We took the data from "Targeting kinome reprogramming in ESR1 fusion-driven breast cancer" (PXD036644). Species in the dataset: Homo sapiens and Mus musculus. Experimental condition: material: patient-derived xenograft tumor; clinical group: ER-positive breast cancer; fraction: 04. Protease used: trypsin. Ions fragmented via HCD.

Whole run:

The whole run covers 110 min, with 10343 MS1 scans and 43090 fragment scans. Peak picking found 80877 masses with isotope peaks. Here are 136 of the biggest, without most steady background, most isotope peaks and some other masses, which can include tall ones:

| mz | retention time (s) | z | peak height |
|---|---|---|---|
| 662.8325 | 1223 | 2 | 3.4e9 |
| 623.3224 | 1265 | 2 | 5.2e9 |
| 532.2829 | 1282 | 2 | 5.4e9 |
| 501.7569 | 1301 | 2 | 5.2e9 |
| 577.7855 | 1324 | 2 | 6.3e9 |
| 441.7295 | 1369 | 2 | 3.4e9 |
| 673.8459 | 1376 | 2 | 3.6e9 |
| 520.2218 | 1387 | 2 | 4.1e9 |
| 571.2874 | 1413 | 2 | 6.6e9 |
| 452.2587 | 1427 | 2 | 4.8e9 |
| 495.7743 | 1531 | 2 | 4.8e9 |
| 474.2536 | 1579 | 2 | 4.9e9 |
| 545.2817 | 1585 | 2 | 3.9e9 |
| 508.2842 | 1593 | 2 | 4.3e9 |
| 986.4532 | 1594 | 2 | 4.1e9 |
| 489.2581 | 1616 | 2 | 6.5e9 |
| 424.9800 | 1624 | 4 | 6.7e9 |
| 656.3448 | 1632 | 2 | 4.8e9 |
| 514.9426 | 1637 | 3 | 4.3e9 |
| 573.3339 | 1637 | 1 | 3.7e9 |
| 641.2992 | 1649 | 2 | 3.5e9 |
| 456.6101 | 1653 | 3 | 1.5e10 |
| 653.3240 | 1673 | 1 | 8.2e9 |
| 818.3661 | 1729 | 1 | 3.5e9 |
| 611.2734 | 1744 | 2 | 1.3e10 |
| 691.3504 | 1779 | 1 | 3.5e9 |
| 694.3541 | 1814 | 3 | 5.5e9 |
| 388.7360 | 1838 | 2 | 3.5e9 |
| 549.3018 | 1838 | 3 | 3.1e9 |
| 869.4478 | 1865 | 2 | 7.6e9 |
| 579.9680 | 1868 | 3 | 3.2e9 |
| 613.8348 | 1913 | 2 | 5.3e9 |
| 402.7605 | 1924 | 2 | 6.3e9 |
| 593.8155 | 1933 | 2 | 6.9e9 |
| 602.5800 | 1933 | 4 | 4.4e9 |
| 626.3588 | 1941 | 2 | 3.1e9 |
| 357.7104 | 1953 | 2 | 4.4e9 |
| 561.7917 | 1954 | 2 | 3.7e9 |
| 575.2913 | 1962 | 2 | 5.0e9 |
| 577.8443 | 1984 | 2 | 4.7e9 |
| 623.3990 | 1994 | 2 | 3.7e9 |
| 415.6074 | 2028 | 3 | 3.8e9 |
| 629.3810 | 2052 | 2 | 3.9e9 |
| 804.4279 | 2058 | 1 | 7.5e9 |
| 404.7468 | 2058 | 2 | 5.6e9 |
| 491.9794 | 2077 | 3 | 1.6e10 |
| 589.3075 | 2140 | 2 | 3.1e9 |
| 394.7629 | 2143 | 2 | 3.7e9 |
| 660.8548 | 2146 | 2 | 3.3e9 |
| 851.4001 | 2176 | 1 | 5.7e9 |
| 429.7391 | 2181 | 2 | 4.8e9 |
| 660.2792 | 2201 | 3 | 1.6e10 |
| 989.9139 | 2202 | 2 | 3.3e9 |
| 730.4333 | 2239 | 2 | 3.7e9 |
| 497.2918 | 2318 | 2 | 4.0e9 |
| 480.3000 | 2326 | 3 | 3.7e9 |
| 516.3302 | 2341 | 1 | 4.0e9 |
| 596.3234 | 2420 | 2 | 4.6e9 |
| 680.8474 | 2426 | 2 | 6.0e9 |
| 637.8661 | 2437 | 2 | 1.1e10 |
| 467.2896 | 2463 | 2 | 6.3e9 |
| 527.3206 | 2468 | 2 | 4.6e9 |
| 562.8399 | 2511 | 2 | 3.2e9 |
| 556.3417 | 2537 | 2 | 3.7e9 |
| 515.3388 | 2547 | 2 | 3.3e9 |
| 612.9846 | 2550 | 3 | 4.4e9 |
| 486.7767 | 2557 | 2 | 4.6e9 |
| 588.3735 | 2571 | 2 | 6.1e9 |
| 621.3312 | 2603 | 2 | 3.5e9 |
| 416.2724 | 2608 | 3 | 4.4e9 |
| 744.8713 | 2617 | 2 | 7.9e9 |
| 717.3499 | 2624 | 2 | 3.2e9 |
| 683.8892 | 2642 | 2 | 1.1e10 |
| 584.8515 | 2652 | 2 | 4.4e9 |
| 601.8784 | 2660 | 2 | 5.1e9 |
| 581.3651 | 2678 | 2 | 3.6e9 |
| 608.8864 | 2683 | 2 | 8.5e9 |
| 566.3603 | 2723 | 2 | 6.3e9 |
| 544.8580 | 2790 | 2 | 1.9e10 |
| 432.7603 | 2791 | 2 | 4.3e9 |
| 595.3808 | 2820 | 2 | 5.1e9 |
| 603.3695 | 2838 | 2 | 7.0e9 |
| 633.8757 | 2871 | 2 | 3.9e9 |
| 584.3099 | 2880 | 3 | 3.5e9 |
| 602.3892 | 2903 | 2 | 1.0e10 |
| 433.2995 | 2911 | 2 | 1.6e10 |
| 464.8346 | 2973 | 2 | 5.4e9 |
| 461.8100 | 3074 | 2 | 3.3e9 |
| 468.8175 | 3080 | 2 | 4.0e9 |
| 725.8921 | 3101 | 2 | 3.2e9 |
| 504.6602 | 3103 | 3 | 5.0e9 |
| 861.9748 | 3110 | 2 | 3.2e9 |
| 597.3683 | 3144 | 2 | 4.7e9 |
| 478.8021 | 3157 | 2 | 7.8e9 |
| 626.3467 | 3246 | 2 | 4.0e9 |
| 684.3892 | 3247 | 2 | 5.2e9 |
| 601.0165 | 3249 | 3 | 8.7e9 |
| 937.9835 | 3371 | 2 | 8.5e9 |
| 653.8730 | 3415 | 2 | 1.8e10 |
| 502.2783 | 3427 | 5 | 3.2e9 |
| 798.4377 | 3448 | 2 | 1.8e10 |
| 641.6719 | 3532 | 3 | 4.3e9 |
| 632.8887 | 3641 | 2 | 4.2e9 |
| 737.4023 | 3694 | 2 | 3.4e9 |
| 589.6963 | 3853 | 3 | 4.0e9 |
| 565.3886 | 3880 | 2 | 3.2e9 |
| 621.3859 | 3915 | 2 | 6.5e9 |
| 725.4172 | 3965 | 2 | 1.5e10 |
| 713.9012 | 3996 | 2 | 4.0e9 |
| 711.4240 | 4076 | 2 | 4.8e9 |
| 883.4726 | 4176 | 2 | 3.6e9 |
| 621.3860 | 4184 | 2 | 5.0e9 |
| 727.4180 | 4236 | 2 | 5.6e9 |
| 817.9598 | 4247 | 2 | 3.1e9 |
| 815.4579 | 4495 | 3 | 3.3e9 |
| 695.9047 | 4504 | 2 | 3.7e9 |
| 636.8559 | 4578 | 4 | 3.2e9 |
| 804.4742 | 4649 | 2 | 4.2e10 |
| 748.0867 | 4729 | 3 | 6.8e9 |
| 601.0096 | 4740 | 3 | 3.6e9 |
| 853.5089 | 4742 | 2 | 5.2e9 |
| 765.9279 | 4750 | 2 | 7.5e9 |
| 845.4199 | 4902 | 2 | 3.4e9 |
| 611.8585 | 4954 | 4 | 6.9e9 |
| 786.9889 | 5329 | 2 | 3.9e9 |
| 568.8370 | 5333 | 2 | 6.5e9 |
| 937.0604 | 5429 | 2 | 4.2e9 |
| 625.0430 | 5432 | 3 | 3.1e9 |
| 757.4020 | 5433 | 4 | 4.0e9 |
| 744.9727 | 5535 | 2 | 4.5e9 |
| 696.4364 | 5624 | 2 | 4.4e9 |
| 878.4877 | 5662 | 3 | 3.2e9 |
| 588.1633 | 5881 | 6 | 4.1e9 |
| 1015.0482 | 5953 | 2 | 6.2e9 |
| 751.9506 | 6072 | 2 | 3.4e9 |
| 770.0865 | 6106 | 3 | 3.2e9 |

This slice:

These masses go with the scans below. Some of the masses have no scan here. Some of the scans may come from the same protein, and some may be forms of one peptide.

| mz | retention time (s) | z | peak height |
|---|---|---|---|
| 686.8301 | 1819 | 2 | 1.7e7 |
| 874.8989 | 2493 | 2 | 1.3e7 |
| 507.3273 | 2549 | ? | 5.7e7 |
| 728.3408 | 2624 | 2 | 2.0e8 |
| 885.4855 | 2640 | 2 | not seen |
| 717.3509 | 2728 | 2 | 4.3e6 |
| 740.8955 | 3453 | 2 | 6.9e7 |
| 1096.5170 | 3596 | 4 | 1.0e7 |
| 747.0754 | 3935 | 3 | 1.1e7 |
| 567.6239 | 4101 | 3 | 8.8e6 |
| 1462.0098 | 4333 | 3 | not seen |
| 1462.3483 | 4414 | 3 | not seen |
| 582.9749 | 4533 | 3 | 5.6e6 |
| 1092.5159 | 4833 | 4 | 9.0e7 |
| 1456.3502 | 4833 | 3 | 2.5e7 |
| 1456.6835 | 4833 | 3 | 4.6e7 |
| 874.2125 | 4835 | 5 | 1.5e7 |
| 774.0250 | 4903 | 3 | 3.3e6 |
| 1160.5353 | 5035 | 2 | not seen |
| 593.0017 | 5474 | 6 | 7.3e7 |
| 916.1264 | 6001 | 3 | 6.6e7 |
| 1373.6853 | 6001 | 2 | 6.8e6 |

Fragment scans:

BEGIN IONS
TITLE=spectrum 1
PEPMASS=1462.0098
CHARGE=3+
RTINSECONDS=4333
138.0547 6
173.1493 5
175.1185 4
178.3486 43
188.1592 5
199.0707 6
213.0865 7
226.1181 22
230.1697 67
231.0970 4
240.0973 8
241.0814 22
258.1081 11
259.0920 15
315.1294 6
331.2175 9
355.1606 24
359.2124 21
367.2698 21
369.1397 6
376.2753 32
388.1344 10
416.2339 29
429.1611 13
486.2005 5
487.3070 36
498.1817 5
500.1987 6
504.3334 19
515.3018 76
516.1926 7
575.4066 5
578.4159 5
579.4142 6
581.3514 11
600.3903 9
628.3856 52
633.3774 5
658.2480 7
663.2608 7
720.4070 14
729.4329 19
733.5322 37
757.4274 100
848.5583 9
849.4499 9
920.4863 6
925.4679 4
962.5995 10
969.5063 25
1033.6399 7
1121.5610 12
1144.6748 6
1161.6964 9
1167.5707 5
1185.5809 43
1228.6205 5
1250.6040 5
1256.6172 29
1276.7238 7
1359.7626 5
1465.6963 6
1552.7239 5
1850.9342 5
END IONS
Suggested sequence: [+229.1629]-EGVIEPDTDAPQEM[+15.9949]GDEN[+0.9840]AEITEEMMDQANDK[+229.1629]K[+229.1629] (confidence 35%) / [+229.1629]-EGVIEPDTDAPQEMGDENAEITEEM[+15.9949]MDQANDK[+229.1629]K[+229.1629] picked at isotope +1 (confidence 15%) / [+229.1629]-EGVIEPDTDAPQEM[+15.9949]GDENAEITEEMMDQANDK[+229.1629]K[+229.1629] picked at isotope +1 (confidence 10%) / [+229.1629]-EGVIEPDTDAPQ[+0.9840]EM[+15.9949]GDENAEITEEMMDQANDK[+229.1629]K[+229.1629] (confidence 10%)
From: Hsc70-interacting protein (ST13, P50502, Homo sapiens), if the peptide is right
What each peak is under the best match: 213.0865: int(PD), 226.1181: int(PQ), 230.1697: cleaved tag, 231.0970: int(TE), 240.0973: int(QE-H2O), 241.0814: int(EE-H2O), 258.1081: int(QE), 259.0920: int(EE), 315.1294: int(DQA), 331.2175: a1, 355.1606: int(PQE), 359.2124: b1, 367.2698: y2++, 376.2753: y1, 416.2339: b2, 429.1611: int(PDTD), 487.3070: a3, 500.1987: int(PDTDA), 515.3018: b3, 581.3514: y6++, 600.3903: a4, 628.3856: b4, 729.4329: a5, 733.5322: y2, 757.4274: b5, 848.5583: y3, 962.5995: y4, 969.5063: b7, 1033.6399: y5, 1144.6748: y6-NH3, 1161.6964: y6, 1167.5707: b9-H2O, 1185.5809: b9, 1228.6205: a10, 1256.6172: b10, 1276.7238: y7

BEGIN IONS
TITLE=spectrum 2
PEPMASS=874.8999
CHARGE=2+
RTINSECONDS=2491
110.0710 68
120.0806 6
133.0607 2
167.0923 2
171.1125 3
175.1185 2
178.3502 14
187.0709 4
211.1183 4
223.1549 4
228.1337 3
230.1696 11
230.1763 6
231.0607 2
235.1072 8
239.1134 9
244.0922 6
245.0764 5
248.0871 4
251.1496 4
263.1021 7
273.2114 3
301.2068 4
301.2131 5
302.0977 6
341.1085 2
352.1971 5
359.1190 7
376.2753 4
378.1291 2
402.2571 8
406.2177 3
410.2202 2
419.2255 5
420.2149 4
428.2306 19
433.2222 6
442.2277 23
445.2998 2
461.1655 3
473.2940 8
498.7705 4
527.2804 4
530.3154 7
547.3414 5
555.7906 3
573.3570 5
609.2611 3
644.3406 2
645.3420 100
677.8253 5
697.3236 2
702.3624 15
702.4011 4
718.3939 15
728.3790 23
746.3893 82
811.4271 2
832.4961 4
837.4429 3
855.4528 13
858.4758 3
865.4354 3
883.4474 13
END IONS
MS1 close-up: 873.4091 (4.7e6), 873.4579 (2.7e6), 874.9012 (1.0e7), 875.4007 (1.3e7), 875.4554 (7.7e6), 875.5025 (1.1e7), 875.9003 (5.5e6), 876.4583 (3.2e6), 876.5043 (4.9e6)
Suggested sequence: [+229.1629]-ATAGDTHLGGEDFDN (confidence 99%)
From: Heat shock 70 kDa protein 1A (HSPA1A, P0DMV8, Homo sapiens) (or a close relative)
What each peak is: 110.0710: immonium H, 120.0806: immonium F, 133.0607: y1, 171.1125: int(LG), 187.0709: int(GE), 211.1183: int(TH-CO), 223.1549: int(HL-CO), 228.1337: int(LGG), 230.1696: cleaved tag, 231.0607: y2-NH3, 235.1072: int(DF-CO), 239.1134: int(TH), 244.0922: int(AGD), 245.0764: int(ED), 248.0871: y2, 251.1496: int(HL), 263.1021: int(DF), 273.2114: a1, 301.2068: b1, 302.0977: int(GED), 352.1971: int(THL), 359.1190: int(GGED), 378.1291: y3-NH3, 402.2571: b2, 433.2222: b7-H2O++, 442.2277: b7++, 445.2998: a3, 473.2940: b3, 498.7705: b8++, 527.2804: b9++, 530.3154: b4, 555.7906: b10++, 645.3420: b5, 677.8253: b12++, 718.3939: a6, 728.3790: b6-H2O, 746.3893: b6, 855.4528: a7, 865.4354: b7-H2O, 883.4474: b7

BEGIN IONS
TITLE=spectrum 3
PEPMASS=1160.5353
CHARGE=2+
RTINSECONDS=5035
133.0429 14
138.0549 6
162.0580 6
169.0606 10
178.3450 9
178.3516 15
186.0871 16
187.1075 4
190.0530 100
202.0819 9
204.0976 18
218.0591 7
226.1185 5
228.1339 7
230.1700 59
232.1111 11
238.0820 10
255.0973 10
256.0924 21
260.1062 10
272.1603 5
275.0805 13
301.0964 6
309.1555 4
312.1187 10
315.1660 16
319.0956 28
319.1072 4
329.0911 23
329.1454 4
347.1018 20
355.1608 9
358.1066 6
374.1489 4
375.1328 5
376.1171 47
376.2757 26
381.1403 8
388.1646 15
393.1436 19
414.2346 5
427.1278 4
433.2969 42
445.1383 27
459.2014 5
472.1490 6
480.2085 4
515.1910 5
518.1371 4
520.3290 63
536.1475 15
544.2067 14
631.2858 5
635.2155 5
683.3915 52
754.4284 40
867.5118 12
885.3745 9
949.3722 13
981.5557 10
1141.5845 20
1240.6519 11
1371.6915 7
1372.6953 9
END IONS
Suggested sequence: [+42.0106]-M[+15.9949]EGC[+57.0215]VSNLMVC[+57.0215]NLAYSGK[+229.1629] (confidence 99%)
From: 26S proteasome non-ATPase regulatory subunit 10 (PSMD10, O75832, Homo sapiens)
What each peak is: 133.0429: immonium C(cam), 162.0580: a1, 187.1075: int(VS), 190.0530: b1, 202.0819: int(SN), 218.0591: int(GC[+57.0215]), 228.1339: int(NL), 230.1700: cleaved tag, 232.1111: int(C[+57.0215]V-CO), 255.0973: b2-CH4SO, 260.1062: int(C[+57.0215]V), 275.0805: int(C[+57.0215]N), 312.1187: b3-CH4SO, 315.1660: int(SNL), 319.0956: b2, 329.0911: int(EGC[+57.0215]-H2O), 347.1018: int(EGC[+57.0215]), 358.1066: b3-H2O, 374.1489: int(VC[+57.0215]N), 376.1171: b3, 376.2757: y1, 388.1646: int(C[+57.0215]NL), 414.2346: int(VSNL), 433.2969: y2, 459.2014: int(C[+57.0215]NLA), 472.1490: b4-CH4SO, 518.1371: b4-H2O, 520.3290: y3, 536.1475: b4, 635.2155: b5, 683.3915: y4, 754.4284: y5, 867.5118: y6, 885.3745: b8-CH4SO, 949.3722: b8, 981.5557: y7, 1141.5845: y8, 1240.6519: y9, 1371.6915: y10, 1372.6953: y10 isotope

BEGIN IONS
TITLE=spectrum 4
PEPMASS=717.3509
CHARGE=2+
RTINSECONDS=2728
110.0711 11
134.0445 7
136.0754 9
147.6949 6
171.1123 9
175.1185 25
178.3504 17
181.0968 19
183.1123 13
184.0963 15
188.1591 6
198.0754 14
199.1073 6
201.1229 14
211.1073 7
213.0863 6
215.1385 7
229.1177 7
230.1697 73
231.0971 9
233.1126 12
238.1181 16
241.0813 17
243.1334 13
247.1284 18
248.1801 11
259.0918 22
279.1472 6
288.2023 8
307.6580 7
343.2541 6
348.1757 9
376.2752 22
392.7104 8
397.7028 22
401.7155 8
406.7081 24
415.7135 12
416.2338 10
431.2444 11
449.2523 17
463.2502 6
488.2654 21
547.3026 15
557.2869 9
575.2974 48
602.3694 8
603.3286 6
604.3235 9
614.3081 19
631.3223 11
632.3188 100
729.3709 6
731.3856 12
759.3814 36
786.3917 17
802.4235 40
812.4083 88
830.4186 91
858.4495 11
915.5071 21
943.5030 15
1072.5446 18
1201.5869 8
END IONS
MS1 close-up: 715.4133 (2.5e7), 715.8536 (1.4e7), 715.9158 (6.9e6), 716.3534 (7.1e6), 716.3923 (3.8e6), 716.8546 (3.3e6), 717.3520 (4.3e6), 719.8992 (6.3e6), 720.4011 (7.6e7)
Suggested sequence: [+229.1629]-GGSGSGPTIEEVD (confidence 99%)
From: Heat shock 70 kDa protein 1A (HSPA1A, P0DMV8, Homo sapiens)
What each peak is: 134.0445: y1, 230.1697: cleaved tag, 233.1126: y2, 431.2444: b3, 488.2654: b4, 547.3026: a5, 557.2869: b5-H2O, 575.2974: b5, 604.3235: a6, 614.3081: b6-H2O, 632.3188: b6, 729.3709: b7, 802.4235: a8, 812.4083: b8-H2O, 830.4186: b8, 915.5071: a9, 943.5030: b9, 1072.5446: b10, 1201.5869: b11

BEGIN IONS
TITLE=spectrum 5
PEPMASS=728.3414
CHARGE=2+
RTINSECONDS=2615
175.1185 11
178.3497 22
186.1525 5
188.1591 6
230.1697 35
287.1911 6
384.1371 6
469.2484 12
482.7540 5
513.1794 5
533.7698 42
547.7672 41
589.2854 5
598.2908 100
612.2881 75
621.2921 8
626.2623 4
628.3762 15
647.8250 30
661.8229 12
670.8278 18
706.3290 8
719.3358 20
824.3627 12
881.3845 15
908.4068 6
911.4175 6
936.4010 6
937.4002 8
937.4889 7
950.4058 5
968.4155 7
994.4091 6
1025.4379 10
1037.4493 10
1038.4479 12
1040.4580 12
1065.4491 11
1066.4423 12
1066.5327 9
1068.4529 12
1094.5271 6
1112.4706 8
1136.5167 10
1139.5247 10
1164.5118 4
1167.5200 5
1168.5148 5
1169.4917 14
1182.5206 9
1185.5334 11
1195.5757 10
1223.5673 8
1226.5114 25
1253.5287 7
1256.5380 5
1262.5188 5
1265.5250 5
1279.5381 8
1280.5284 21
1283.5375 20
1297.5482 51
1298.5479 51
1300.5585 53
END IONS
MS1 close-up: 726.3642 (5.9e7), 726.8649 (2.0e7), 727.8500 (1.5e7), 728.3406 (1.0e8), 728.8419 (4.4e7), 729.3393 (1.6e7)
Suggested sequence: [+229.1629]-GGSGSGPTIEEVD with a sodium ion in place of a proton (+21.982 Da); the site is not settled (confidence 40%)
From: Heat shock 70 kDa protein 1A (HSPA1A, P0DMV8, Homo sapiens), if the peptide is right
What each peak is: 230.1697: cleaved tag, 287.1911: b1, 384.1371: y3, 513.1794: y4, 626.2623: y5, 719.3358: parent-H2O++, 824.3627: y7, 881.3845: y8, 950.4058: y9-H2O, 968.4155: y9, 1025.4379: y10, 1112.4706: y11, 1169.4917: y12, 1195.5757: a11, 1223.5673: b11

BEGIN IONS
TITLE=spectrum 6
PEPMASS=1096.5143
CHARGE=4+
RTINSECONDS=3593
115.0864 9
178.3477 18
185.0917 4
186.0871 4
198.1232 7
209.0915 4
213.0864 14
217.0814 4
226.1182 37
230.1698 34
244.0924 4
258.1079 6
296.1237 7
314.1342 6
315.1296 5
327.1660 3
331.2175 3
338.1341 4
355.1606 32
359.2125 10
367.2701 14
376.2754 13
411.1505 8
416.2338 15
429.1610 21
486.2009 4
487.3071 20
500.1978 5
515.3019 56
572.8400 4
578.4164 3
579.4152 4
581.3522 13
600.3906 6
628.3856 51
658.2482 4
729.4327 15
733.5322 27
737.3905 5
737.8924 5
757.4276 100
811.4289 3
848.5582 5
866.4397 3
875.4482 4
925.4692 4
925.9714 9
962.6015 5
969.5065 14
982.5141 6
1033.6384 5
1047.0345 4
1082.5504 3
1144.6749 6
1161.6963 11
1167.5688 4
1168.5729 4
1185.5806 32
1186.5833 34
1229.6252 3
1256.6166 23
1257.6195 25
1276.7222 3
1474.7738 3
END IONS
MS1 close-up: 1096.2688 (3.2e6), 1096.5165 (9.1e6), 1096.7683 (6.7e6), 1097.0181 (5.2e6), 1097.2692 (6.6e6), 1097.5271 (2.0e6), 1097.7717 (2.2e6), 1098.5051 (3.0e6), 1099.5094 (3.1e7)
Suggested sequence: [+229.1629]-EGVIEPDTDAPQEMGDENAEITEEM[+15.9949]MDQANDK[+229.1629]K[+229.1629] (confidence 40%) / [+229.1629]-EGVIEPDTDAPQEM[+15.9949]GDENAEITEEMMDQANDK[+229.1629]K[+229.1629] (confidence 30%) / [+229.1629]-EGVIEPDTDAPQEMGDENAEITEEMM[+15.9949]DQANDK[+229.1629]K[+229.1629] (confidence 20%)
From: Hsc70-interacting protein (ST13, P50502, Homo sapiens)
What each peak is under the best match: 185.0917: int(PD-CO), 186.0871: int(NA), 198.1232: int(PQ-CO), 213.0864: int(PD), 217.0814: int(DT), 226.1182: int(PQ), 230.1698: cleaved tag, 244.0924: int(EN), 258.1079: int(QE), 296.1237: int(PDT-H2O), 314.1342: int(PDT), 315.1296: int(ENA), 331.2175: a1, 355.1606: int(PQE), 359.2125: b1, 367.2701: y2++, 376.2754: y1, 416.2338: b2, 429.1610: int(PDTD), 486.2009: int(PQEM), 487.3071: a3, 500.1978: int(PDTDA), 515.3019: b3, 572.8400: y6-NH3++, 581.3522: y6++, 600.3906: a4, 628.3856: b4, 658.2482: int(PQEMGD), 729.4327: a5, 733.5322: y2, 757.4276: b5, 848.5582: y3, 962.6015: y4, 969.5065: b7, 1033.6384: y5, 1144.6749: y6-NH3, 1161.6963: y6, 1167.5688: b9-H2O, 1168.5729: b9-H2O isotope, 1185.5806: b9, 1186.5833: b9 isotope, 1256.6166: b10, 1257.6195: b10 isotope, 1276.7222: y7

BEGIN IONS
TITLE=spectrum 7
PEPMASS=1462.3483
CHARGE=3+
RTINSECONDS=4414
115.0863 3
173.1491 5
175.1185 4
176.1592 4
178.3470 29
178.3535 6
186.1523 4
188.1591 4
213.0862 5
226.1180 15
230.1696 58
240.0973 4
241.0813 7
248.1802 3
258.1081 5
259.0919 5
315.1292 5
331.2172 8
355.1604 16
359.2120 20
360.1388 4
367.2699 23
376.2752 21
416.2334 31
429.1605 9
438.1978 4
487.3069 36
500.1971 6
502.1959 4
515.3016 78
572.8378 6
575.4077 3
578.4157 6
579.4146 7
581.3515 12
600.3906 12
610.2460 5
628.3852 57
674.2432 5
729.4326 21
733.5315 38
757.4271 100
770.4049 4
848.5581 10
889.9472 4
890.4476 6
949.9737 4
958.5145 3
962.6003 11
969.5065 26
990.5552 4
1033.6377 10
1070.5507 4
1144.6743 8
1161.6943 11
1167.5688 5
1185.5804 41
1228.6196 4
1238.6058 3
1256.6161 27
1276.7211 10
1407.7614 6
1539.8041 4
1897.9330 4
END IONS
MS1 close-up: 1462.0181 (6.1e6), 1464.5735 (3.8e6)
Suggested sequence: [+229.1629]-EGVIEPDTDAPQEM[+15.9949]GDENAEITEEMMDQANDK[+229.1629]K[+229.1629] picked at isotope +2 (confidence 65%) / [+229.1629]-EGVIEPDTDAP[+15.9949]QEMGDENAEITEEMMDQANDK[+229.1629]K[+229.1629] picked at isotope +2 (confidence 15%) / [+229.1629]-EGVIEPDTDAPQEM[+15.9949]GDEN[+0.9840]AEITEEMMDQANDK[+229.1629]K[+229.1629] picked at isotope +1 (confidence 10%) / [+229.1629]-EGVIEPDTDAPQEMGDENAEITEEM[+15.9949]MDQANDK[+229.1629]K[+229.1629] picked at isotope +2 (confidence 5%)
From: Hsc70-interacting protein (ST13, P50502, Homo sapiens)
What each peak is under the best match: 213.0862: int(PD), 226.1180: int(PQ), 230.1696: cleaved tag, 240.0973: int(QE-H2O), 241.0813: int(EE-H2O), 258.1081: int(QE), 259.0919: int(EE), 315.1292: int(ENA), 331.2172: a1, 355.1604: int(PQE), 359.2120: b1, 360.1388: int(TEE), 367.2699: y2++, 376.2752: y1, 416.2334: b2, 429.1605: int(PDTD), 487.3069: a3, 500.1971: int(PDTDA), 502.1959: int(PQEM[+15.9949]), 515.3016: b3, 572.8378: y6-NH3++, 581.3515: y6++, 600.3906: a4, 628.3852: b4, 674.2432: int(PQEM[+15.9949]GD), 729.4326: a5, 733.5315: y2, 757.4271: b5, 848.5581: y3, 889.9472: y11-H2O++, 890.4476: y11-H2O++ isotope, 962.6003: y4, 969.5065: b7, 1033.6377: y5, 1070.5507: b8, 1144.6743: y6-NH3, 1161.6943: y6, 1167.5688: b9-H2O, 1185.5804: b9, 1228.6196: a10, 1238.6058: b10-H2O, 1256.6161: b10, 1276.7211: y7, 1407.7614: y8, 1897.9330: y12

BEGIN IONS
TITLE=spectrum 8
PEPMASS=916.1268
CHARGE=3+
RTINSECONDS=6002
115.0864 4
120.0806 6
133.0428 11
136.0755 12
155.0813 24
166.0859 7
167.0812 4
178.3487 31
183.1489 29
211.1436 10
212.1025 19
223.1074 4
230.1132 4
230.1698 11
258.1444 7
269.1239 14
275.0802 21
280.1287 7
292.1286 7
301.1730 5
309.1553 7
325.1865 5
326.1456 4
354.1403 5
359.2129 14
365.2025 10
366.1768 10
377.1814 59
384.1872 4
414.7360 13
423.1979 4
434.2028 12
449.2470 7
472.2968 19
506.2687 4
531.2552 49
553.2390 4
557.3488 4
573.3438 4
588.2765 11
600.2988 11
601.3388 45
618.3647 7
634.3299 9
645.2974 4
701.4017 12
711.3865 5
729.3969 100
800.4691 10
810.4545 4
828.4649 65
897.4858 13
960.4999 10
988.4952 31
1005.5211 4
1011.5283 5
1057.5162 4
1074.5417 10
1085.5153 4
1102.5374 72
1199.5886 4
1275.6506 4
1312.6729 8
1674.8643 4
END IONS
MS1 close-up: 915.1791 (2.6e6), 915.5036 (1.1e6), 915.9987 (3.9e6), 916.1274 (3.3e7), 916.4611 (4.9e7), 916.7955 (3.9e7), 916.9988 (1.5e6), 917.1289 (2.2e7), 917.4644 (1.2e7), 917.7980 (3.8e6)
Suggested sequence: [+229.1629]-ELEQVC[+57.0215]NPIISGLYQGAGGPGPGGF (confidence 99%)
From: Heat shock 70 kDa protein 1A (HSPA1A, P0DMV8, Homo sapiens)
What each peak is: 120.0806: immonium F, 133.0428: immonium C(cam), 136.0755: immonium Y, 155.0813: int(GP), 166.0859: y1, 183.1489: int(PI-CO), 211.1436: int(PI), 212.1025: int(NP), 223.1074: y2, 230.1698: cleaved tag, 258.1444: int(ISG), 269.1239: int(GGPG), 275.0802: int(C[+57.0215]N), 280.1287: y3, 292.1286: int(YQ), 309.1553: int(GPGP), 325.1865: int(NPI), 359.2129: b1, 366.1768: int(PGPGG), 377.1814: y4, 434.2028: y5, 472.2968: b2, 531.2552: y6, 573.3438: a3, 588.2765: y7, 601.3388: b3, 645.2974: y8, 701.4017: a4, 711.3865: b4-H2O, 729.3969: b4, 800.4691: a5, 810.4545: b5-H2O, 828.4649: b5, 960.4999: a6, 988.4952: b6, 1074.5417: a7, 1085.5153: b7-NH3, 1102.5374: b7, 1199.5886: b8, 1312.6729: b9

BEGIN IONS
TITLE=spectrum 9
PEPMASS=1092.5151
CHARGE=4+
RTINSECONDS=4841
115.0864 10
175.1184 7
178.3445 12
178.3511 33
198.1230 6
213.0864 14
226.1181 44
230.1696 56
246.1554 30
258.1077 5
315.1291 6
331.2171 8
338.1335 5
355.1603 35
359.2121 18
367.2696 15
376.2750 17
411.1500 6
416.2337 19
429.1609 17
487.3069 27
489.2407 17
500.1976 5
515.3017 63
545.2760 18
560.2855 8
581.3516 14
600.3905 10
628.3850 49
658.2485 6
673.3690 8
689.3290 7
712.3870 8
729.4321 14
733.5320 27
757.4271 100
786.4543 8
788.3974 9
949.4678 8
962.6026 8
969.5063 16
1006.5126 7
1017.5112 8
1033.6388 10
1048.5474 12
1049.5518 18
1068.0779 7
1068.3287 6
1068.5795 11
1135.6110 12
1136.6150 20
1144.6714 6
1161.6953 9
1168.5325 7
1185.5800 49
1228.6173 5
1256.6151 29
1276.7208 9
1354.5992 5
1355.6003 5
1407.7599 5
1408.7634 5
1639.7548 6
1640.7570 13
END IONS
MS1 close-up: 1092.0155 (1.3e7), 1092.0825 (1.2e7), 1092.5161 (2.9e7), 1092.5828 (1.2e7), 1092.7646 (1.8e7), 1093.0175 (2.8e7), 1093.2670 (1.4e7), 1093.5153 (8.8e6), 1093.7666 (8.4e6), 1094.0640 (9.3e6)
Suggested sequence: [+229.1629]-EGVIEPDTDAPQEMGDENAEITEEMMDQANDK[+229.1629]K[+229.1629] (confidence 99%)
From: Hsc70-interacting protein (ST13, P50502, Homo sapiens)
What each peak is: 198.1230: int(PQ-CO), 213.0864: int(PD), 226.1181: int(PQ), 230.1696: cleaved tag, 258.1077: int(QE), 315.1291: int(ENA), 331.2171: a1, 355.1603: int(PQE), 359.2121: b1, 367.2696: y2++, 376.2750: y1, 416.2337: b2, 429.1609: int(PDTD), 487.3069: a3, 500.1976: int(PDTDA), 515.3017: b3, 581.3516: y6++, 600.3905: a4, 628.3850: b4, 658.2485: int(PQEMGD), 729.4321: a5, 733.5320: y2, 757.4271: b5, 949.4678: y12++, 962.6026: y4, 969.5063: b7, 1033.6388: y5, 1144.6714: y6-NH3, 1161.6953: y6, 1185.5800: b9, 1228.6173: a10, 1256.6151: b10, 1276.7208: y7, 1407.7599: y8, 1408.7634: y8 isotope

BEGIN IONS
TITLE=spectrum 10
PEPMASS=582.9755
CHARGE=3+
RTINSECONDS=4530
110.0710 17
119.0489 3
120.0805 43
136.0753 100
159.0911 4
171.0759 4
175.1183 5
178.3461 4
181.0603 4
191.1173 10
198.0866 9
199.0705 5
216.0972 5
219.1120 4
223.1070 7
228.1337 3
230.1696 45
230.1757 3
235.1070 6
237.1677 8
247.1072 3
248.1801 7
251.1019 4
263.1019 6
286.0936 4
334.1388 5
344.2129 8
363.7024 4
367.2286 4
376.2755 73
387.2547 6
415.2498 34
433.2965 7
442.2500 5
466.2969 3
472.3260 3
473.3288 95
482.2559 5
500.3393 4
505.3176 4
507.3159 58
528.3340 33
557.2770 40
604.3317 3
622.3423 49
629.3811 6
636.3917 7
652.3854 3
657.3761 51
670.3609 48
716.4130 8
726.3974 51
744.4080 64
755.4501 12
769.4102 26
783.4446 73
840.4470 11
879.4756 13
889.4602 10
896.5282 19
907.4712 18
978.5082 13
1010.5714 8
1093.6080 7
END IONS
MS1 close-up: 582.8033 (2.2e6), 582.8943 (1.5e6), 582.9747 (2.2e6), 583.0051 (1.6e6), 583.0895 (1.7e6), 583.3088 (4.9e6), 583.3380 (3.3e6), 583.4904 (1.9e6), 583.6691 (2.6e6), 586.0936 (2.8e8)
Suggested sequence: [+229.1629]-NALESYAFN[+0.9840]MK[+229.1629] (confidence 99%)
From: Heat shock 70 kDa protein 1A (HSPA1A, P0DMV8, Homo sapiens) (or a close relative)
What each peak is: 120.0805: immonium F, 136.0753: immonium Y, 191.1173: int(AF-CO), 219.1120: int(AF), 223.1070: int(SY-CO), 230.1696: cleaved tag, 235.1070: int(YA), 251.1019: int(SY), 263.1019: int(FN[+0.9840]), 334.1388: int(AFN[+0.9840]), 344.2129: b1, 376.2755: y1, 387.2547: a2, 415.2498: b2, 500.3393: a3, 507.3159: y2, 528.3340: b3, 604.3317: y3-H2O, 622.3423: y3, 629.3811: a4, 657.3761: b4, 716.4130: a5, 726.3974: b5-H2O, 744.4080: b5, 769.4102: y4, 840.4470: y5, 879.4756: a6, 889.4602: b6-H2O, 907.4712: b6, 978.5082: b7

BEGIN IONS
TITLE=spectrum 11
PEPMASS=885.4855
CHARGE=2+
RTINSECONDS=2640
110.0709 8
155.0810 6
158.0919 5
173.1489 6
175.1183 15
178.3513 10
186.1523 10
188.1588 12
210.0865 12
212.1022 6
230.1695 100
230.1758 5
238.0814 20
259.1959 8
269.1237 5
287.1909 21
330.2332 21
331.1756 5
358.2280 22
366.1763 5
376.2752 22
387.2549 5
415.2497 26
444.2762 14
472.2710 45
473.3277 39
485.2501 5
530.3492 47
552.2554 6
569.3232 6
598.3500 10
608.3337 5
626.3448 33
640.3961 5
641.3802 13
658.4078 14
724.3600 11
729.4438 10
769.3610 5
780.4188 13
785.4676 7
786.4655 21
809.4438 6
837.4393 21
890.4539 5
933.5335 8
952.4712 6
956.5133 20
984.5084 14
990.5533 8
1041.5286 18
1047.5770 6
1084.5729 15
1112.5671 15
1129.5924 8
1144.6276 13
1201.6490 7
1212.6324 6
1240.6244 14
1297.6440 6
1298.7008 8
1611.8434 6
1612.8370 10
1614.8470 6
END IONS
Suggested sequence: [+229.1629]-GAGGPGPGGFGAQGPK[+229.1629] (confidence 99%)
From: Heat shock 70 kDa protein 1A (HSPA1A, P0DMV8, Homo sapiens)
What each peak is: 155.0810: int(GP), 212.1022: int(GGP), 230.1695: cleaved tag, 259.1959: a1, 269.1237: int(GGPG), 287.1909: b1, 330.2332: a2, 358.2280: b2, 366.1763: int(PGPGG), 376.2752: y1, 387.2549: a3, 415.2497: b3, 444.2762: a4, 472.2710: b4, 473.3277: y2, 530.3492: y3, 569.3232: b5, 598.3500: a6, 608.3337: b6-H2O, 626.3448: b6, 640.3961: y4-H2O, 641.3802: y4-NH3, 658.4078: y4, 729.4438: y5, 780.4188: b8, 786.4655: y6, 809.4438: a9, 837.4393: b9, 933.5335: y7, 956.5133: a10, 984.5084: b10, 990.5533: y8, 1041.5286: b11, 1047.5770: y9, 1084.5729: a12, 1112.5671: b12, 1144.6276: y10, 1201.6490: y11, 1212.6324: a13, 1240.6244: b13, 1297.6440: b14, 1298.7008: y12

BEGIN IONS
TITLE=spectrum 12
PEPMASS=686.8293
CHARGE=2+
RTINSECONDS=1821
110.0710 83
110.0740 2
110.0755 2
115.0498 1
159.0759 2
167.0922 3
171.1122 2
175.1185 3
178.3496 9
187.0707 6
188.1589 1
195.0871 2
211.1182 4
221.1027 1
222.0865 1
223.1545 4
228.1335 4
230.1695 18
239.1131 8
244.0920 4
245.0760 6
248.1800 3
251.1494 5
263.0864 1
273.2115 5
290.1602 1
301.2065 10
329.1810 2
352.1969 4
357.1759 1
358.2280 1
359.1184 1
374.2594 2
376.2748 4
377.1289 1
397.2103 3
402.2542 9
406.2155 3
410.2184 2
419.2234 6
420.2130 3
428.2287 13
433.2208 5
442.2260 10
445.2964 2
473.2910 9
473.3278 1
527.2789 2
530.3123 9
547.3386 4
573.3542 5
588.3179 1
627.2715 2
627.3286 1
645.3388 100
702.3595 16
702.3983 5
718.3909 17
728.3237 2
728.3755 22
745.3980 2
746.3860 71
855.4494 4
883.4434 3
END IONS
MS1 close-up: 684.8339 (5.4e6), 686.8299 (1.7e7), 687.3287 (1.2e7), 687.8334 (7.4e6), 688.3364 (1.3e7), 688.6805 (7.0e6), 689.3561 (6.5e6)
Compared with scan 2, the neutral mass is about 376.14 Da lighter. Recurring here: scan 2's b2, b3, b4, b5, b6, b7, b7++ and b9++.
Suggested sequence: [+229.1629]-ATAGDTHLGGED (confidence 99%)
From: Heat shock 70 kDa protein 1A (HSPA1A, P0DMV8, Homo sapiens) (or a close relative)
What each peak is: 110.0710: immonium H, 115.0498: int(GG), 159.0759: int(GE-CO), 171.1122: int(LG), 187.0707: int(GE), 211.1182: int(TH-CO), 221.1027: int(TH-H2O), 223.1545: int(HL-CO), 228.1335: int(LGG), 230.1695: cleaved tag, 239.1131: int(TH), 244.0920: int(AGD), 245.0760: y2-H2O, 251.1494: int(HL), 263.0864: y2, 273.2115: a1, 301.2065: b1, 352.1969: int(THL), 357.1759: int(LGGE), 359.1184: y4-H2O, 374.2594: a2, 377.1289: y4, 402.2542: b2, 433.2208: b7-H2O++, 442.2260: b7++, 445.2964: a3, 473.2910: b3, 527.2789: b9++, 530.3123: b4, 627.2715: y6, 627.3286: b5-H2O, 645.3388: b5, 718.3909: a6, 728.3237: y7, 728.3755: b6-H2O, 746.3860: b6, 855.4494: a7, 883.4434: b7

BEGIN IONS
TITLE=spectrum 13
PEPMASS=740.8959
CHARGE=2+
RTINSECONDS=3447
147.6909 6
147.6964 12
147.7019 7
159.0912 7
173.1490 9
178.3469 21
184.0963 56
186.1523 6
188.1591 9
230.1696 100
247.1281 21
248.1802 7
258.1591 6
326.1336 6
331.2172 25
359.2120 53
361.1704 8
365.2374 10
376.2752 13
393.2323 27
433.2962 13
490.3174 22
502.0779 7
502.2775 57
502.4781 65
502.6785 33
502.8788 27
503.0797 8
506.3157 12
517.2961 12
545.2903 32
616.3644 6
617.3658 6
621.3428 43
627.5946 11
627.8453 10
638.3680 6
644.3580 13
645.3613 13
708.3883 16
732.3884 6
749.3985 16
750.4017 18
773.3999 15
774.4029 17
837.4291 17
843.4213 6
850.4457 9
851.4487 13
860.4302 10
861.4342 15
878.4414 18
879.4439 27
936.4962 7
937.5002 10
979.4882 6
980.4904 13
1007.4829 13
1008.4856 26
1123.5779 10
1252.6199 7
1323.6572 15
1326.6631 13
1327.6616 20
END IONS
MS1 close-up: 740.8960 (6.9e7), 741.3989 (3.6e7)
Suggested sequence: [+229.1629]-EWVESMGGK[+229.1629] (confidence 99%)
From: Hsc70-interacting protein (ST13, P50502, Homo sapiens) (or a close relative)
What each peak is: 159.0912: immonium W, 230.1696: cleaved tag, 331.2172: a1, 359.2120: b1, 376.2752: y1, 433.2962: y2, 490.3174: y3, 517.2961: a2, 545.2903: b2, 616.3644: a3, 644.3580: b3, 708.3883: y5, 732.3884: parent-NH3++, 773.3999: b4, 837.4291: y6, 860.4302: b5, 936.4962: y7

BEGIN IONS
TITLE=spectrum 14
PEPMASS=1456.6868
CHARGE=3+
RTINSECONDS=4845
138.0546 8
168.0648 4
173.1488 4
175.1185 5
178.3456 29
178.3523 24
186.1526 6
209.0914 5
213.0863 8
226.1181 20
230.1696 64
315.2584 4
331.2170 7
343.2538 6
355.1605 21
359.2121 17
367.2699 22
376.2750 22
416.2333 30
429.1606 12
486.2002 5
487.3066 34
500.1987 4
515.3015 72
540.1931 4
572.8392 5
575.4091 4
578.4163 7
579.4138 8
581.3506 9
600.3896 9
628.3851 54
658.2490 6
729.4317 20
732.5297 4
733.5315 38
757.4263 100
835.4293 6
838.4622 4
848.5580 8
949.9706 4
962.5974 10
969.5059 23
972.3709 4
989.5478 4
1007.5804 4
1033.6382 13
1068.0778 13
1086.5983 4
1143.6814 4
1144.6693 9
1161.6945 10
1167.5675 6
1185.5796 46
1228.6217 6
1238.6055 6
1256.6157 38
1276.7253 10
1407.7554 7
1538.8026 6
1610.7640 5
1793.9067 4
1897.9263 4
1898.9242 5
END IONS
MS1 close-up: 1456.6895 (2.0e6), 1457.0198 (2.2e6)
Suggested sequence: [+229.1629]-EGVIEPDTDAPQEMGDENAEITEEMMDQANDK[+229.1629]K[+229.1629] picked at isotope +1 (confidence 95%)
From: Hsc70-interacting protein (ST13, P50502, Homo sapiens)
What each peak is: 213.0863: int(PD), 226.1181: int(PQ), 230.1696: cleaved tag, 331.2170: a1, 355.1605: int(PQE), 359.2121: b1, 367.2699: y2++, 376.2750: y1, 416.2333: b2, 429.1606: int(PDTD), 486.2002: int(PQEM), 487.3066: a3, 500.1987: int(PDTDA), 515.3015: b3, 572.8392: y6-NH3++, 581.3506: y6++, 600.3896: a4, 628.3851: b4, 658.2490: int(PQEMGD), 729.4317: a5, 733.5315: y2, 757.4263: b5, 848.5580: y3, 962.5974: y4, 969.5059: b7, 1033.6382: y5, 1143.6814: y6-H2O, 1144.6693: y6-NH3, 1161.6945: y6, 1167.5675: b9-H2O, 1185.5796: b9, 1228.6217: a10, 1238.6055: b10-H2O, 1256.6157: b10, 1276.7253: y7, 1407.7554: y8, 1538.8026: y9, 1610.7640: b13, 1897.9263: y12, 1898.9242: y12 isotope

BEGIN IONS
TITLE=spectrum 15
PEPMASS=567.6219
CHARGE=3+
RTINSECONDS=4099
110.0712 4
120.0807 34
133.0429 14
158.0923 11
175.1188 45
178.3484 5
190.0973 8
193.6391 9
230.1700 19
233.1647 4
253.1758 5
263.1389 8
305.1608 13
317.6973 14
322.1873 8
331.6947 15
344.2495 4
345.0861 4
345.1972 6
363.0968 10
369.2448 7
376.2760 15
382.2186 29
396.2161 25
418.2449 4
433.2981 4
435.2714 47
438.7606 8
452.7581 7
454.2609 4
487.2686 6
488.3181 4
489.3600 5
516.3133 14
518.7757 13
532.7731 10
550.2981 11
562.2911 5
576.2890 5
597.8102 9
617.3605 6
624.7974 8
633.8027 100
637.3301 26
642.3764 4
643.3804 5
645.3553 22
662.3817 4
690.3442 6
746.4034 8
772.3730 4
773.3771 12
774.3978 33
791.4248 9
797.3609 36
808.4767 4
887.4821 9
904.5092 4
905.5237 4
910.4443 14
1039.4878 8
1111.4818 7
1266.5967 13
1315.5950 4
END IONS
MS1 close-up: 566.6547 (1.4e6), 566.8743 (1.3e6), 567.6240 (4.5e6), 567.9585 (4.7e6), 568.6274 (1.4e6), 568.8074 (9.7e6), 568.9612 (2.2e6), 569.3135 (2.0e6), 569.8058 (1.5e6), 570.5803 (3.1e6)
Suggested sequence: [+229.1629]-RFEELC[+57.0215]SDLFR (confidence 99%)
From: Heat shock 70 kDa protein 1A (HSPA1A, P0DMV8, Homo sapiens) (or a close relative)
What each peak is: 120.0807: immonium F, 133.0429: immonium C(cam), 158.0923: y1-NH3, 175.1188: y1, 193.6391: b1++, 230.1700: cleaved tag, 305.1608: y2-NH3, 322.1873: y2, 331.6947: b3++, 345.0861: int(C[+57.0215]SD-H2O), 363.0968: int(C[+57.0215]SD), 396.2161: b4++, 418.2449: y3-NH3, 435.2714: y3, 452.7581: b5++, 516.3133: b2-NH3, 532.7731: b6++, 550.2981: y4, 576.2890: b7++, 624.7974: b8-H2O++, 633.8027: b8++, 637.3301: y5, 645.3553: b3-NH3, 662.3817: b3, 690.3442: b9++, 774.3978: b4-NH3, 791.4248: b4, 797.3609: y6, 887.4821: b5-NH3, 904.5092: b5, 910.4443: y7, 1039.4878: y8, 1266.5967: b8, 1315.5950: y10

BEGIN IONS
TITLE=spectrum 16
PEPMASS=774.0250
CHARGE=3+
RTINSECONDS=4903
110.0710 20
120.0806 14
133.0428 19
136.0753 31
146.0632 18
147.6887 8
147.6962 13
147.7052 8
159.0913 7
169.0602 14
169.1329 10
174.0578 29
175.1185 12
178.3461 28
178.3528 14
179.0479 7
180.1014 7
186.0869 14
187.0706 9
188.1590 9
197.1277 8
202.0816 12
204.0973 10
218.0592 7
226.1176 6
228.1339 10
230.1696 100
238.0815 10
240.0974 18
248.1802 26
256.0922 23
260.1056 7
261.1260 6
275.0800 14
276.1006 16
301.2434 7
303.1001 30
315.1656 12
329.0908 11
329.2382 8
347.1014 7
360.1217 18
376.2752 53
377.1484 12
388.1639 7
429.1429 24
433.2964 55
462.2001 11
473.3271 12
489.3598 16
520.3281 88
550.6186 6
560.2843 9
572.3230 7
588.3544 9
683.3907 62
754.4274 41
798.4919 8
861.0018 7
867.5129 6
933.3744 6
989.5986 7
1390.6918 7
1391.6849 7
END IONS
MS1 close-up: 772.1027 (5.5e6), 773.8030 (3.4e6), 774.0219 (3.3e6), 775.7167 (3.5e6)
Same neutral mass as scan 3, at another charge, but 2 min earlier. A modification may sit on another residue here, which would move the fragments between the two sites. The peaks in common include scan 3's y1, y2, y3, y4, y5 and y6.
Suggested sequence: [+42.0106]-MEGC[+57.0215]VSNLM[+15.9949]VC[+57.0215]NLAYSGK[+229.1629] (confidence 99%)
From: 26S proteasome non-ATPase regulatory subunit 10 (PSMD10, O75832, Homo sapiens)
What each peak is: 133.0428: immonium C(cam), 136.0753: immonium Y, 146.0632: a1, 174.0578: b1, 230.1696: cleaved tag, 303.1001: b2, 315.1656: int(SNL), 329.0908: int(EGC[+57.0215]-H2O), 347.1014: int(EGC[+57.0215]), 360.1217: b3, 376.2752: y1, 388.1639: int(C[+57.0215]NL), 433.2964: y2, 462.2001: int(SNLM[+15.9949]), 520.3281: y3, 683.3907: y4, 754.4274: y5, 867.5129: y6, 933.3744: b8

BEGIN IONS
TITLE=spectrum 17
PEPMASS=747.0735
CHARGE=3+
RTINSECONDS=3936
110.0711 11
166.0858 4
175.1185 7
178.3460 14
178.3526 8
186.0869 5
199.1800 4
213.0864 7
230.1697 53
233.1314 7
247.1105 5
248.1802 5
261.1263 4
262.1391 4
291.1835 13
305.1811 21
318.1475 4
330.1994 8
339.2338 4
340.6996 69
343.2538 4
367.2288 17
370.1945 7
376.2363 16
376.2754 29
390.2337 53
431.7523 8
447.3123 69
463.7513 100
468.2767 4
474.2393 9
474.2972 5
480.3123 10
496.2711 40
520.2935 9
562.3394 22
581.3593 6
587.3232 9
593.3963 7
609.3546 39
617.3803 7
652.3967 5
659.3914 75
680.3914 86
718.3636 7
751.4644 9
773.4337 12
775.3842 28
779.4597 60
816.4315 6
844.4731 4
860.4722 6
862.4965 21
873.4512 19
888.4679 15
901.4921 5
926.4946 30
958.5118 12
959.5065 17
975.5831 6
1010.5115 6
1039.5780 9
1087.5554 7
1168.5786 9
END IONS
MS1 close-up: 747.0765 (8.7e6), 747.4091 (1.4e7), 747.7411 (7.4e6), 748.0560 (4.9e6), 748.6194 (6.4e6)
Suggested sequence: [+229.1629]-HEIAVM[+15.9949]LLEGGANPDAK[+229.1629] (confidence 99%)
From: 26S proteasome non-ATPase regulatory subunit 10 (PSMD10, O75832, Homo sapiens)
What each peak is: 110.0711: immonium H, 186.0869: int(AN), 213.0864: int(PD), 230.1697: cleaved tag, 233.1314: int(M[+15.9949]L-CO), 247.1105: int(VM[+15.9949]), 261.1263: int(M[+15.9949]L), 305.1811: b3++, 318.1475: int(AVM[+15.9949]), 330.1994: y4++, 339.2338: a1, 340.6996: b4++, 367.2288: b1, 376.2754: y1, 390.2337: b5++, 447.3123: y2, 463.7513: b6++, 468.2767: a2, 496.2711: b2, 520.2935: b7++, 562.3394: y3, 581.3593: a3, 609.3546: b3, 652.3967: a4, 659.3914: y4, 680.3914: b4, 751.4644: a5, 773.4337: y5, 779.4597: b5, 844.4731: y6, 862.4965: b6-CH4SO, 901.4921: y7, 926.4946: b6, 958.5118: y8, 975.5831: b7-CH4SO, 1039.5780: b7, 1087.5554: y9
Probable second peptide in the scan: [+229.1629]-EDLMGLAIGTHGSNIQQAR, 3+, precursor 747.39. Ions: 175.1185: y1, 474.2393: b2, 587.3232: b3, 718.3636: b4, 775.3842: b5, 816.4315: y7, 873.4512: y8, 888.4679: b6, 959.5065: b7, 1010.5115: y9, 1168.5786: y11

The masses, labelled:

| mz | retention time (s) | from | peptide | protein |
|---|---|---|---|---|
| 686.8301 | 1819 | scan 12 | [+229.1629]-ATAGDTHLGGED | HSPA1A (or a close relative) |
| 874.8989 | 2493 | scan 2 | [+229.1629]-ATAGDTHLGGEDFDN | HSPA1A (or a close relative) |
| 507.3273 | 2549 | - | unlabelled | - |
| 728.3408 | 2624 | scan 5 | [+229.1629]-GGSGSGPTIEEVD + a sodium ion in place of a proton (+21.982 Da) (site open) (only a guess) | HSPA1A, if the peptide is right |
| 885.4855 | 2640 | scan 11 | [+229.1629]-GAGGPGPGGFGAQGPK[+229.1629] | HSPA1A |
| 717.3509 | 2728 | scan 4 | [+229.1629]-GGSGSGPTIEEVD | HSPA1A |
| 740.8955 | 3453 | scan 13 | [+229.1629]-EWVESMGGK[+229.1629] | ST13 (or a close relative) |
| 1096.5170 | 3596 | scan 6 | [+229.1629]-EGVIEPDTDAPQEMGDENAEITEEM[+15.9949]MDQANDK[+229.1629]K[+229.1629] (site uncertain) | ST13 |
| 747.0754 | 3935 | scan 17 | [+229.1629]-HEIAVM[+15.9949]LLEGGANPDAK[+229.1629] | PSMD10 |
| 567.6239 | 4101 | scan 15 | [+229.1629]-RFEELC[+57.0215]SDLFR | HSPA1A (or a close relative) |
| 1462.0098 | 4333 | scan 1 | [+229.1629]-EGVIEPDTDAPQEM[+15.9949]GDEN[+0.9840]AEITEEMMDQANDK[+229.1629]K[+229.1629] (only a guess) | ST13, if the peptide is right |
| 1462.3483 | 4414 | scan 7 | [+229.1629]-EGVIEPDTDAPQEM[+15.9949]GDENAEITEEMMDQANDK[+229.1629]K[+229.1629] picked at isotope +2 (modification uncertain) | ST13 |
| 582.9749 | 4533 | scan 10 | [+229.1629]-NALESYAFN[+0.9840]MK[+229.1629] | HSPA1A (or a close relative) |
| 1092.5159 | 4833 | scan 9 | [+229.1629]-EGVIEPDTDAPQEMGDENAEITEEMMDQANDK[+229.1629]K[+229.1629] | ST13 |
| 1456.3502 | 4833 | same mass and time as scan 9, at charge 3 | [+229.1629]-EGVIEPDTDAPQEMGDENAEITEEMMDQANDK[+229.1629]K[+229.1629] | ST13 |
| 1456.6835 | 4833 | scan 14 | [+229.1629]-EGVIEPDTDAPQEMGDENAEITEEMMDQANDK[+229.1629]K[+229.1629] picked at isotope +1 | ST13 |
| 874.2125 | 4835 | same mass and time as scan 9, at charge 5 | [+229.1629]-EGVIEPDTDAPQEMGDENAEITEEMMDQANDK[+229.1629]K[+229.1629] | ST13 |
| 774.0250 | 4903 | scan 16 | [+42.0106]-MEGC[+57.0215]VSNLM[+15.9949]VC[+57.0215]NLAYSGK[+229.1629] | PSMD10 |
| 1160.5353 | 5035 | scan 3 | [+42.0106]-M[+15.9949]EGC[+57.0215]VSNLMVC[+57.0215]NLAYSGK[+229.1629] | PSMD10 |
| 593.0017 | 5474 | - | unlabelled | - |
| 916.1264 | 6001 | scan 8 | [+229.1629]-ELEQVC[+57.0215]NPIISGLYQGAGGPGPGGF | HSPA1A |
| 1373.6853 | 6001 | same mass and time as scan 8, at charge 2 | [+229.1629]-ELEQVC[+57.0215]NPIISGLYQGAGGPGPGGF | HSPA1A |

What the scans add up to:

- Scans 2, 4, 8, 10, 11, 12 and 15: 7 peptides of Heat shock 70 kDa protein 1A (HSPA1A, P0DMV8, Homo sapiens). These scans cover residues 221-235, 301-311, 540-550 and 598-641 of its 641 residues. 4 of the peptides could also come from a close relative. Scan 5 may belong here too.
- Scans 3, 16 and 17: 2 peptides of 26S proteasome non-ATPase regulatory subunit 10 (PSMD10, O75832, Homo sapiens). These scans cover residues 1-18 and 119-135 of its 226 residues.
- Scans 6, 7, 9, 13 and 14: 2 peptides of Hsc70-interacting protein (ST13, P50502, Homo sapiens). These scans cover residues 33-41 and 86-118 of its 369 residues. 1 of the peptides could also come from a close relative. Scan 1 may belong here too.